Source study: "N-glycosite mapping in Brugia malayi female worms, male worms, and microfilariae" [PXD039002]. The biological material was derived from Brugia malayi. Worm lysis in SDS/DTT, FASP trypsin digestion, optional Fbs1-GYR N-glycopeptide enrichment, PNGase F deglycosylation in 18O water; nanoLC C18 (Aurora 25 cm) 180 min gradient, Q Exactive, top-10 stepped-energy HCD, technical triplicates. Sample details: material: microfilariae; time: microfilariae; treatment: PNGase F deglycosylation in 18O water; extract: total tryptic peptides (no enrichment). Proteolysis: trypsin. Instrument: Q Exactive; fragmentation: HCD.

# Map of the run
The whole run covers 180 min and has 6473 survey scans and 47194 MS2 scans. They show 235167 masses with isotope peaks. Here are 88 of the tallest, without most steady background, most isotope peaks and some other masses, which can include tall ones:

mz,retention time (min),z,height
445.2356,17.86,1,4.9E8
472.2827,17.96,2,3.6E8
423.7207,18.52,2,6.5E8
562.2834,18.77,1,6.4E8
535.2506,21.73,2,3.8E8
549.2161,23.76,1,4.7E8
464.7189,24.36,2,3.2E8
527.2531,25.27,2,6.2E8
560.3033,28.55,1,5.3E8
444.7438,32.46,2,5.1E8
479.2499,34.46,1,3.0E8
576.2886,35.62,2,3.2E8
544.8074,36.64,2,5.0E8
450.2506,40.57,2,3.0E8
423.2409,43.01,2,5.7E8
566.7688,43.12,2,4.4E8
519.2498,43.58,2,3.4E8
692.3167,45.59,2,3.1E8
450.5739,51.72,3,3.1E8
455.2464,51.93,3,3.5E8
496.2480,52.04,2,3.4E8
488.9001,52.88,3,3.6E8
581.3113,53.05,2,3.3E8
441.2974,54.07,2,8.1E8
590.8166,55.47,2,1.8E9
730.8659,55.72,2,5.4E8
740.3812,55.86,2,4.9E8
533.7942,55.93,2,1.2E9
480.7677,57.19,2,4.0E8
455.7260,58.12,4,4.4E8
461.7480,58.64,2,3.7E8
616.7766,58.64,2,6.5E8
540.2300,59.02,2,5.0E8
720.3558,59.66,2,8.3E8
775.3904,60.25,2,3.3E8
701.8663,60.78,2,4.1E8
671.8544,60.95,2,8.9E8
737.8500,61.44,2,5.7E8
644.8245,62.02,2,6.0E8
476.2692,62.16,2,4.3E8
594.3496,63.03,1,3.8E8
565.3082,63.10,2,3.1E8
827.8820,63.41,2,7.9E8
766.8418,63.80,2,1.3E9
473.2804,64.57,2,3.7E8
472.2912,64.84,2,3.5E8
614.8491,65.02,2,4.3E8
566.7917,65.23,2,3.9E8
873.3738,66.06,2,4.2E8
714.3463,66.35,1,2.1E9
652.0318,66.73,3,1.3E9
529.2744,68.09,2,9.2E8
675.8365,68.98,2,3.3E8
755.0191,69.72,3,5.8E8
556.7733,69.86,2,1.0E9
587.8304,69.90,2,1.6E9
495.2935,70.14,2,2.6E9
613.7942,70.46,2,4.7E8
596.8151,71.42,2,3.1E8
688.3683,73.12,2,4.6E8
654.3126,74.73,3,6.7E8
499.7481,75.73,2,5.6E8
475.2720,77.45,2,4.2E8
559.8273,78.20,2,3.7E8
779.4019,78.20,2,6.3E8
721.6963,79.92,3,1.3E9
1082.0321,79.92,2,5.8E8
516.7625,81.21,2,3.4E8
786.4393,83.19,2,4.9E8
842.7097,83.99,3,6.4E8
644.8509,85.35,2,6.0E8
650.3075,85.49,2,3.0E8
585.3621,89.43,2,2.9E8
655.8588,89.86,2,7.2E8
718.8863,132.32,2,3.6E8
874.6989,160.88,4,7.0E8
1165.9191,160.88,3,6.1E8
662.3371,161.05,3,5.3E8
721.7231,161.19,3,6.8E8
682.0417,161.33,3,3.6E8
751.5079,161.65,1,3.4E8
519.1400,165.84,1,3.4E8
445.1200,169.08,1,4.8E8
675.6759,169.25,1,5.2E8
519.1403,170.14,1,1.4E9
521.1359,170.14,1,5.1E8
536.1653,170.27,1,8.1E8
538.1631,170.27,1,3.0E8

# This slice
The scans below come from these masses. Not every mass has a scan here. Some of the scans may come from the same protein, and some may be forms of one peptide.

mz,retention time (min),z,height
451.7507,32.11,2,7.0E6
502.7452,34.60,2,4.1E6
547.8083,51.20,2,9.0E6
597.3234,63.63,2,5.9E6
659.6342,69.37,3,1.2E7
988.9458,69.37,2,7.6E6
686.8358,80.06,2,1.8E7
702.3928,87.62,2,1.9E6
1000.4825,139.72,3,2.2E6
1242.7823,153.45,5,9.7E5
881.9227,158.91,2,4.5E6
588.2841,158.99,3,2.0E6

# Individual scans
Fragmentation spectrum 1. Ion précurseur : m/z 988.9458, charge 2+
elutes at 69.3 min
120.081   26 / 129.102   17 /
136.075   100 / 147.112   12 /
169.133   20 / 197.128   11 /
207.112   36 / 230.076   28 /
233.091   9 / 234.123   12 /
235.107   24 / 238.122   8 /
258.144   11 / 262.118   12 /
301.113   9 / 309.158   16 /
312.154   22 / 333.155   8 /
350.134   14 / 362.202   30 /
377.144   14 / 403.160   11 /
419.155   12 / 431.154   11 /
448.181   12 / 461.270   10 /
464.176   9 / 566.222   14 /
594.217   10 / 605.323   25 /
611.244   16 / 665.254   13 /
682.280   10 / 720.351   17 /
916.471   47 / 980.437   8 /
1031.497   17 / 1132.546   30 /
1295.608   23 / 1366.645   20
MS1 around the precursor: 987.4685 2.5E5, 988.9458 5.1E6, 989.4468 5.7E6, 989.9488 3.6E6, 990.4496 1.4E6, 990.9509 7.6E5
Top candidate: YADNFAYTDPVDGSVSQK (0.99)
Source protein: phosphoglucomutase (alpha-D-glucose-1,6-bisphosphate-dependent) (Bm13746, A0A1I9G399)
Ions assigned: {"imm F": 120.081, "y1-H2O": 129.102, "imm Y": 136.075, "y1": 147.112, "int(PV-CO)": 169.133, "int(PV)": 197.128, "a2": 207.112, "int(DN)": 230.076, "int(NF-CO)": 234.123, "b2": 235.107, "y2-NH3": 258.144, "int(NF)": 262.118, "int(ADN)": 301.113, "int(DPV)": 312.154, "int(NFA)": 333.155, "b3": 350.134, "y3": 362.202, "int(DNF)": 377.144, "int(ADNF)": 448.181, "y4": 461.270, "b4": 464.176, "b5-NH3": 594.217, "y6": 605.323, "b5": 611.244, "b6-NH3": 665.254, "b6": 682.280, "y7": 720.351, "y9": 916.471, "parent-NH3++": 980.437, "y10": 1031.497, "y11": 1132.546, "y12": 1295.608, "y13": 1366.645}

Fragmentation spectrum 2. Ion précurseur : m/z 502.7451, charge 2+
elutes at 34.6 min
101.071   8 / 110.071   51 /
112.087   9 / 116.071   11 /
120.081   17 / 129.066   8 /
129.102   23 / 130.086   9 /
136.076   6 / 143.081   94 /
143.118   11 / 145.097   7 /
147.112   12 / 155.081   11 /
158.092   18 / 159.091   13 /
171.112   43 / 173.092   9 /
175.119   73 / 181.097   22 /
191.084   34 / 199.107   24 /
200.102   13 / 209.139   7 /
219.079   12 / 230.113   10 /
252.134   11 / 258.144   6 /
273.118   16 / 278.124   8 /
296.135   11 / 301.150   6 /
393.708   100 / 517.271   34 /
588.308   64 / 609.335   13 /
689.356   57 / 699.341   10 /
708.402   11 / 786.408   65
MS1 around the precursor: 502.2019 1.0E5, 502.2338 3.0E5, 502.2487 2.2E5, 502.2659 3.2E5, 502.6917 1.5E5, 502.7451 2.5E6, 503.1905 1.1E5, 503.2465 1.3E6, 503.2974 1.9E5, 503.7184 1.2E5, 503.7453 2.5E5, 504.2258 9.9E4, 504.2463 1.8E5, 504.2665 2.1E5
Top candidate: SMPTAGAVDR (0.99)
Source protein: phosphoglucomutase (alpha-D-glucose-1,6-bisphosphate-dependent) (Bm13746, A0A1I9G399)
Ions assigned: {"int(AG-CO)": 101.071, "imm R-NH3": 112.087, "int(AG)": 129.066, "int(AV-CO)": 143.118, "int(TA-CO)": 145.097, "int(TA-H2O)": 155.081, "y1-NH3": 158.092, "int(AV)": 171.112, "int(TA)": 173.092, "y1": 175.119, "int(PT-H2O)": 181.097, "a2": 191.084, "int(PT)": 199.107, "int(AGA)": 200.102, "b2": 219.079, "int(TAG)": 230.113, "y2-NH3": 273.118, "int(TAGA)": 301.150, "y8++": 393.708, "y5": 517.271, "y6": 588.308, "y7": 689.356, "y8": 786.408}

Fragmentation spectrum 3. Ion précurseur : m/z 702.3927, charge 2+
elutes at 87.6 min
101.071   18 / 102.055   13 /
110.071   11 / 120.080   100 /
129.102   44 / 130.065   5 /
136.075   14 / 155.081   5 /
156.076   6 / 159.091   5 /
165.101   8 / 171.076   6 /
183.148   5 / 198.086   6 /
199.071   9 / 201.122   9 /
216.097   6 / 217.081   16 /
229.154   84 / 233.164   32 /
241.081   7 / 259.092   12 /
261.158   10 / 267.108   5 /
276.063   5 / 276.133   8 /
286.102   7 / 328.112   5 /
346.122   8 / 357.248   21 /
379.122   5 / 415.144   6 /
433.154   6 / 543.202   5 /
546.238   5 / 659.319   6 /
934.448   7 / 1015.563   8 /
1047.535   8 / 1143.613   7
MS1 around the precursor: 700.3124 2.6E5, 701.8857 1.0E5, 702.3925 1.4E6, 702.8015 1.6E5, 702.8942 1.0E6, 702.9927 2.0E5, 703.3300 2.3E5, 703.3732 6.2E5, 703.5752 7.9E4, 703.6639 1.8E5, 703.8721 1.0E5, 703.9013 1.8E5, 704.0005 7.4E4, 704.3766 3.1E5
Top candidate: LFQSSEELLKPL (0.75)
Source protein: phosphoglucomutase (alpha-D-glucose-1,6-bisphosphate-dependent) (Bm13746, A0A1I9G399), if the peptide is right
Ions assigned: {"imm Q": 101.071, "imm E": 102.055, "imm F": 120.080, "int(QS-H2O)": 198.086, "int(SE-H2O)": 199.071, "int(QS)": 216.097, "int(SE)": 217.081, "y2": 229.154, "a2": 233.164, "int(EE-H2O)": 241.081, "int(EE)": 259.092, "b2": 261.158, "int(FQ)": 276.133, "int(SEE-H2O)": 328.112, "int(SEE)": 346.122, "y3": 357.248, "int(SSEE)": 433.154, "b8": 934.448, "y9": 1015.563, "b9": 1047.535, "y10": 1143.613}

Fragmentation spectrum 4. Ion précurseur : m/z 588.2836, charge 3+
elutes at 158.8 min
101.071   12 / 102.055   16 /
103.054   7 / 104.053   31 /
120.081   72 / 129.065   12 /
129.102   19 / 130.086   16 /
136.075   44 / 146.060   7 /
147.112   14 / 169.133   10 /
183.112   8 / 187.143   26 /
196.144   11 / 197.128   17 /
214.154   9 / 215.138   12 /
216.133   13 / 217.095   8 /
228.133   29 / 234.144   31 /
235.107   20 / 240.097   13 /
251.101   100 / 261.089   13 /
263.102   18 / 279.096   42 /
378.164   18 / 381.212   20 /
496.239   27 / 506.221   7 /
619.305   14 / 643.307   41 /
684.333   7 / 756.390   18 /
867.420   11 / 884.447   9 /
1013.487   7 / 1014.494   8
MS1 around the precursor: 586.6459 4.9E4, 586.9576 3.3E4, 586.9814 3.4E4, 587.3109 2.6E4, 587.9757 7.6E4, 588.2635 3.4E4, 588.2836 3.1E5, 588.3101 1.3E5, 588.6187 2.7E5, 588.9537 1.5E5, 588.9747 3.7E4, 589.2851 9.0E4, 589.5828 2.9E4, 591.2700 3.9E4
Top candidate: DYVQLMEQIFDFSK (0.99)
Source protein: phosphoglucomutase (alpha-D-glucose-1,6-bisphosphate-dependent) (Bm13746, A0A1I9G399)
Ions assigned: {"imm Q": 101.071, "imm E": 102.055, "imm M": 104.053, "imm F": 120.081, "y1-H2O": 129.102, "y1-NH3": 130.086, "imm Y": 136.075, "y1": 147.112, "y2-H2O": 216.133, "int(FS-H2O)": 217.095, "int(VQ)": 228.133, "y2": 234.144, "int(FS)": 235.107, "a2": 251.101, "b2-H2O": 261.089, "int(FD)": 263.102, "b2": 279.096, "b3": 378.164, "y3": 381.212, "y4": 496.239, "b4": 506.221, "b5": 619.305, "y5": 643.307, "y11-H2O++": 684.333, "y6": 756.390, "y7-NH3": 867.420, "y7": 884.447, "y8": 1013.487, "y8 isotope": 1014.494}

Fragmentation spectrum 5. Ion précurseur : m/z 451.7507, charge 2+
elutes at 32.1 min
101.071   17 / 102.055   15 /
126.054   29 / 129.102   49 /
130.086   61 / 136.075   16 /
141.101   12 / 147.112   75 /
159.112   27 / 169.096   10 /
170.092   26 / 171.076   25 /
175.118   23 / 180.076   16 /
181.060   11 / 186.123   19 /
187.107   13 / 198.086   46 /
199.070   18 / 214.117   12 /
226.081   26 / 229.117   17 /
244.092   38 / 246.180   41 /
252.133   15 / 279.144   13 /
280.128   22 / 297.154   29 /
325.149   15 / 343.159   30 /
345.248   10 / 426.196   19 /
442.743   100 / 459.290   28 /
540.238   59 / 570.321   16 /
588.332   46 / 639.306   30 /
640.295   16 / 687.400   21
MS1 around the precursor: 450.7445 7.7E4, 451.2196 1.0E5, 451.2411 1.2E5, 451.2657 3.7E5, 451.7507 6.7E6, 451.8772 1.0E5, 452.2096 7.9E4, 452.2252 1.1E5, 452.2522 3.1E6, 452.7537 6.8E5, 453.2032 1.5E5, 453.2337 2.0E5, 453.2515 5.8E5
Top candidate: QSVENVVK (0.99)
Source protein: phosphoglucomutase (alpha-D-glucose-1,6-bisphosphate-dependent) (Bm13746, A0A1I9G399)
Ions assigned: {"a1": 101.071, "imm E": 102.055, "y1-H2O": 129.102, "y1-NH3": 130.086, "y1": 147.112, "int(SV-CO)": 159.112, "int(SV-H2O)": 169.096, "int(NV-CO)": 186.123, "int(SV)": 187.107, "b2-H2O": 198.086, "b2-NH3": 199.070, "int(NV)": 214.117, "int(EN-H2O)": 226.081, "int(VE)": 229.117, "int(EN)": 244.092, "y2": 246.180, "b3-H2O": 297.154, "int(VEN-H2O)": 325.149, "int(VEN)": 343.159, "y3": 345.248, "b4-H2O": 426.196, "parent-H2O++": 442.743, "y4": 459.290, "b5-H2O": 540.238, "y5-H2O": 570.321, "y5": 588.332, "b6-H2O": 639.306, "b6-NH3": 640.295, "y6": 687.400}

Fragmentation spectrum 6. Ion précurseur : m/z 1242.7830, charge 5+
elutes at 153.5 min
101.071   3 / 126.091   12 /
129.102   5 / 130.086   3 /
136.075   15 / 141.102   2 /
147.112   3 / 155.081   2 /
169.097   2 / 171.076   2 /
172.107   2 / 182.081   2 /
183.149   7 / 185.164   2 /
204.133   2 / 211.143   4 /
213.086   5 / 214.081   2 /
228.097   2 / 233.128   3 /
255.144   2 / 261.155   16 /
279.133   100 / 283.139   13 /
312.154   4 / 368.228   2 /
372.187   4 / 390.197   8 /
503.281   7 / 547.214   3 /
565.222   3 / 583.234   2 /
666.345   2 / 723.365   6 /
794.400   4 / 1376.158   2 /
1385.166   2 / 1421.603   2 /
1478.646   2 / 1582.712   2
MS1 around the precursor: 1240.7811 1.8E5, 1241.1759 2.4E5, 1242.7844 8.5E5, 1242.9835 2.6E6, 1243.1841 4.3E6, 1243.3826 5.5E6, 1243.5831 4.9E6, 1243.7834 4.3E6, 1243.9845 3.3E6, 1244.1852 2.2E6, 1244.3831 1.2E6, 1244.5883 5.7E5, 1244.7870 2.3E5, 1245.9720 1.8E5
Top candidate: no confident match

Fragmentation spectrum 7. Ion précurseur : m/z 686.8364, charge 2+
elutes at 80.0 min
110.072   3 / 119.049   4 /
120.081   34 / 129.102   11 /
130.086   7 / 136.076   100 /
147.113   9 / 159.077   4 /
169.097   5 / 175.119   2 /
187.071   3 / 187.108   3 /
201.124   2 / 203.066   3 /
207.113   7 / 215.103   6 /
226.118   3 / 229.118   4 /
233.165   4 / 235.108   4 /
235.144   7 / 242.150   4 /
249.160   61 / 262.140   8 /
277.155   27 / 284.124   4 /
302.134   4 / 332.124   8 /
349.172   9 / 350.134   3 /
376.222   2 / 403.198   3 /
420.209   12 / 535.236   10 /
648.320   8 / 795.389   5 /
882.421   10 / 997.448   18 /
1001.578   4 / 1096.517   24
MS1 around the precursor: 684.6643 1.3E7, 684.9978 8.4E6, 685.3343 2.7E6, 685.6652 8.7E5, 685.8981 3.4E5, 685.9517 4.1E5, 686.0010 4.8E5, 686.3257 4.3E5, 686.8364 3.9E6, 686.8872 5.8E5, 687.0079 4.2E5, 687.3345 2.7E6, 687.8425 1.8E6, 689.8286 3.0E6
Top candidate: LYVDSFIDASDK (0.99)
Source protein: phosphoglucomutase (alpha-D-glucose-1,6-bisphosphate-dependent) (Bm13746, A0A1I9G399)
Ions assigned: {"imm F": 120.081, "y1-H2O": 129.102, "y1-NH3": 130.086, "imm Y": 136.076, "y1": 147.113, "int(AS)": 159.077, "int(DA)": 187.071, "int(VD-CO)": 187.108, "int(ID-CO)": 201.124, "int(DS)": 203.066, "int(SF-CO)": 207.113, "int(VD)": 215.103, "int(ID)": 229.118, "int(SF)": 235.108, "a2": 249.160, "y2": 262.140, "b2": 277.155, "int(VDS-H2O)": 284.124, "int(VDS)": 302.134, "int(DSF-H2O)": 332.124, "y3": 349.172, "int(DSF)": 350.134, "b3": 376.222, "y4": 420.209, "y5": 535.236, "y6": 648.320, "y7": 795.389, "y8": 882.421, "y9": 997.448, "y10": 1096.517}

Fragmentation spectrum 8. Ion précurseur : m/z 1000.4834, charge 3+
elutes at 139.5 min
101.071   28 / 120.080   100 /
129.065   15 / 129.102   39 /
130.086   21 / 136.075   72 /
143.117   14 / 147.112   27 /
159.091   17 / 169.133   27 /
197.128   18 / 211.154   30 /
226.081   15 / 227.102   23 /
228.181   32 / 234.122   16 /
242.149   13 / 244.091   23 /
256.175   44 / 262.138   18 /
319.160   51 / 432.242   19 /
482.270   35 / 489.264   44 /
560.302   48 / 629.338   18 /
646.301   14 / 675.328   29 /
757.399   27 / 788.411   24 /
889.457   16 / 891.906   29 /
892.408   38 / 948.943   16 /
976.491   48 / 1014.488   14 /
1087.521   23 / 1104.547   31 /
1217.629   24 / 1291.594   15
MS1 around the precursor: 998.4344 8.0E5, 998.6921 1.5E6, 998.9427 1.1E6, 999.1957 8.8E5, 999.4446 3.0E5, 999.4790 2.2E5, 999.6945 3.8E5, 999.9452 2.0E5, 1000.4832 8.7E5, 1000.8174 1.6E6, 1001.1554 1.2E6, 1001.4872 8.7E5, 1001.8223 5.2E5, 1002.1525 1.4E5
Top candidate: RVPEFQQENYTENFIQSTLDAGLGDK (0.99)
Source protein: phosphoglucomutase (alpha-D-glucose-1,6-bisphosphate-dependent) (Bm13746, A0A1I9G399)
Ions assigned: {"imm Q": 101.071, "b2-NH3++": 120.080, "int(AG)": 129.065, "y1-H2O": 129.102, "y1-NH3": 130.086, "imm Y": 136.075, "y1": 147.112, "int(VP-CO)": 169.133, "int(VP)": 197.128, "int(EN-H2O)": 226.081, "int(PE)": 227.102, "a2": 228.181, "int(IQ)": 242.149, "int(EN)": 244.091, "b2": 256.175, "y2": 262.138, "y3": 319.160, "y4": 432.242, "b4": 482.270, "y5": 489.264, "y6": 560.302, "b5": 629.338, "b10++": 646.301, "y7": 675.328, "b6": 757.399, "y8": 788.411, "y9": 889.457, "b14++": 891.906, "b14++ isotope": 892.408, "y10": 976.491, "b8": 1014.488, "y11-NH3": 1087.521, "y11": 1104.547, "y12": 1217.629, "b10": 1291.594}

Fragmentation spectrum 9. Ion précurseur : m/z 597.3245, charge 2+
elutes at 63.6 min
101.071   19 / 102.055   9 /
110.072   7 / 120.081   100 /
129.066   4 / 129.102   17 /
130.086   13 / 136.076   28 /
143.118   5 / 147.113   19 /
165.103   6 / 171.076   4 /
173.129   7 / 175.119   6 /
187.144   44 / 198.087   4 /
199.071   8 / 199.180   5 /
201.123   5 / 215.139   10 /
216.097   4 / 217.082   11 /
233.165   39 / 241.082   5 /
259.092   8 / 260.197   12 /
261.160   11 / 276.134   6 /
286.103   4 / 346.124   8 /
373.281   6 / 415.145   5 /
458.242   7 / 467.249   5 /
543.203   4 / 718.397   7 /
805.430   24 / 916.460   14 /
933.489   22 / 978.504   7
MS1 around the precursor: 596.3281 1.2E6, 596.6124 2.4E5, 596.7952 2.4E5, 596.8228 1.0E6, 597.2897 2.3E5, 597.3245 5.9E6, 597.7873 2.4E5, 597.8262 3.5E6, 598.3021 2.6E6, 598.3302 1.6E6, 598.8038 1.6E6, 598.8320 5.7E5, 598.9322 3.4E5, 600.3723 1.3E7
Top candidate: LFQSSEELLK (0.99)
Source protein: phosphoglucomutase (alpha-D-glucose-1,6-bisphosphate-dependent) (Bm13746, A0A1I9G399)
Ions assigned: {"imm Q": 101.071, "imm E": 102.055, "imm F": 120.081, "y1-H2O": 129.102, "y1-NH3": 130.086, "y1": 147.113, "int(QS-H2O)": 198.087, "int(SE-H2O)": 199.071, "int(QS)": 216.097, "int(SE)": 217.082, "a2": 233.165, "int(EE-H2O)": 241.082, "int(EE)": 259.092, "y2": 260.197, "b2": 261.160, "int(FQ)": 276.134, "int(SEE)": 346.124, "y3": 373.281, "b4-H2O": 458.242, "y8++": 467.249, "y6": 718.397, "y7": 805.430, "y8-NH3": 916.460, "y8": 933.489}

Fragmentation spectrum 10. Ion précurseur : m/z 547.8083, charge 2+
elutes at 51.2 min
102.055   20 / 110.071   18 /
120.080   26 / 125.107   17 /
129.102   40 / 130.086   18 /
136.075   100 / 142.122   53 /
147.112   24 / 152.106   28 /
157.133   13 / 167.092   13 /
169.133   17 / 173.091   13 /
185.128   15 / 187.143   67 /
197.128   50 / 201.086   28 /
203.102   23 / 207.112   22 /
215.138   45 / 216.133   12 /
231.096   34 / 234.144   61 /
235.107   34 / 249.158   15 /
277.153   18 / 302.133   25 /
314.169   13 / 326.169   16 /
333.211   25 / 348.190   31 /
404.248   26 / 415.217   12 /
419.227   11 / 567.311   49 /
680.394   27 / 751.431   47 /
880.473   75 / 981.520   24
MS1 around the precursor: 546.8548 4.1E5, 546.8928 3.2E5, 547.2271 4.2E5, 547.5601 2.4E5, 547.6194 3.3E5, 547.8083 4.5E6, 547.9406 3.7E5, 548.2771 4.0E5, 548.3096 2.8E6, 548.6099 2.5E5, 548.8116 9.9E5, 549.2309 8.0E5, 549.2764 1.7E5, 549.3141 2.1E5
Top candidate: LTEAIYAVSK (0.99)
Source protein: phosphoglucomutase (alpha-D-glucose-1,6-bisphosphate-dependent) (Bm13746, A0A1I9G399)
Ions assigned: {"imm E": 102.055, "y1-H2O": 129.102, "y1-NH3": 130.086, "imm Y": 136.075, "y1": 147.112, "int(AI-CO)": 157.133, "int(EA-CO)": 173.091, "int(AI)": 185.128, "a2": 187.143, "b2-H2O": 197.128, "int(EA)": 201.086, "int(TE-CO)": 203.102, "int(YA-CO)": 207.112, "b2": 215.138, "y2-H2O": 216.133, "int(TE)": 231.096, "y2": 234.144, "int(YA)": 235.107, "int(IY-CO)": 249.158, "int(IY)": 277.153, "int(TEA)": 302.133, "int(EAI)": 314.169, "b3-H2O": 326.169, "y3": 333.211, "int(AIY)": 348.190, "y4": 404.248, "b4": 415.217, "int(AIYA)": 419.227, "y5": 567.311, "y6": 680.394, "y7": 751.431, "y8": 880.473, "y9": 981.520}

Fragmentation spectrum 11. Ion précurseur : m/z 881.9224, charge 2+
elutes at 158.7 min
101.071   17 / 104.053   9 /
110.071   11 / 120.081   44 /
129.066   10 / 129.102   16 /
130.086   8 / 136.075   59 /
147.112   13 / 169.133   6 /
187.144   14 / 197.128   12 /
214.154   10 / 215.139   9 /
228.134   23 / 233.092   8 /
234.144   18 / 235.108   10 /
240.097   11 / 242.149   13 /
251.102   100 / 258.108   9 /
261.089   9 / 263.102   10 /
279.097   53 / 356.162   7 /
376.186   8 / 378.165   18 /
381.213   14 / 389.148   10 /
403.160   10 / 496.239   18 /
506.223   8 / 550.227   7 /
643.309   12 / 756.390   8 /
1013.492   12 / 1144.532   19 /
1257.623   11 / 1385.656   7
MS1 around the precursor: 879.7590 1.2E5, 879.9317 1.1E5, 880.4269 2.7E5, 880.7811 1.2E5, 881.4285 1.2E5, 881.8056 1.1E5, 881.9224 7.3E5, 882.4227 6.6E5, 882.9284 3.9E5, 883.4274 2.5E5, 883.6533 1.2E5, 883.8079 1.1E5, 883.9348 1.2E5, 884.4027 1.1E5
The same neutral mass as scan 4, at another charge and at about the same time. Shared peaks include that scan's b4, y1, y2, y3, y4, y5, y6 and y8.
Top candidate: DYVQLMEQIFDFSK (0.99)
Source protein: phosphoglucomutase (alpha-D-glucose-1,6-bisphosphate-dependent) (Bm13746, A0A1I9G399)
Ions assigned: {"imm Q": 101.071, "imm M": 104.053, "imm F": 120.081, "y1-H2O": 129.102, "y1-NH3": 130.086, "imm Y": 136.075, "y1": 147.112, "int(QL-CO)": 214.154, "int(VQ)": 228.134, "y2": 234.144, "int(FS)": 235.108, "int(EQ-H2O)": 240.097, "int(QL)": 242.149, "a2": 251.102, "int(EQ)": 258.108, "b2-H2O": 261.089, "int(FD)": 263.102, "b2": 279.097, "int(IFD)": 376.186, "b3": 378.165, "y3": 381.213, "int(MEQ)": 389.148, "y4": 496.239, "b4": 506.223, "y5": 643.309, "y6": 756.390, "y8": 1013.492, "y9": 1144.532, "y10": 1257.623}

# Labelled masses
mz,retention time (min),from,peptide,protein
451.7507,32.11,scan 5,QSVENVVK,"phosphoglucomutase (alpha-D-glucose-1,6-bisphosphate-dependent) (A0A1I9G399)"
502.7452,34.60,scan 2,SMPTAGAVDR,"phosphoglucomutase (alpha-D-glucose-1,6-bisphosphate-dependent) (A0A1I9G399)"
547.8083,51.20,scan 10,LTEAIYAVSK,"phosphoglucomutase (alpha-D-glucose-1,6-bisphosphate-dependent) (A0A1I9G399)"
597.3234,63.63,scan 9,LFQSSEELLK,"phosphoglucomutase (alpha-D-glucose-1,6-bisphosphate-dependent) (A0A1I9G399)"
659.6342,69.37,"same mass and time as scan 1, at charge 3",YADNFAYTDPVDGSVSQK,"phosphoglucomutase (alpha-D-glucose-1,6-bisphosphate-dependent) (A0A1I9G399)"
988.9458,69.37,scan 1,YADNFAYTDPVDGSVSQK,"phosphoglucomutase (alpha-D-glucose-1,6-bisphosphate-dependent) (A0A1I9G399)"
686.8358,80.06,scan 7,LYVDSFIDASDK,"phosphoglucomutase (alpha-D-glucose-1,6-bisphosphate-dependent) (A0A1I9G399)"
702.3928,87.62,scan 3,LFQSSEELLKPL (uncertain),"phosphoglucomutase (alpha-D-glucose-1,6-bisphosphate-dependent) (A0A1I9G399), if the peptide is right"
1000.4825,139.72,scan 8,RVPEFQQENYTENFIQSTLDAGLGDK,"phosphoglucomutase (alpha-D-glucose-1,6-bisphosphate-dependent) (A0A1I9G399)"
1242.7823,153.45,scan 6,unknown,-
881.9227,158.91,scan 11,DYVQLMEQIFDFSK,"phosphoglucomutase (alpha-D-glucose-1,6-bisphosphate-dependent) (A0A1I9G399)"
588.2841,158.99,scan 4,DYVQLMEQIFDFSK,"phosphoglucomutase (alpha-D-glucose-1,6-bisphosphate-dependent) (A0A1I9G399)"

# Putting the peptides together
- Scans 1, 2, 4, 5, 7, 8, 9, 10 and 11: 8 peptides of phosphoglucomutase (alpha-D-glucose-1,6-bisphosphate-dependent) (Bm13746, A0A1I9G399). These scans cover residues 28-53, 151-160, 201-214, 343-352, 416-423, 477-494, 539-550 and 553-562 of its 587 residues. Scan 3 may belong here too.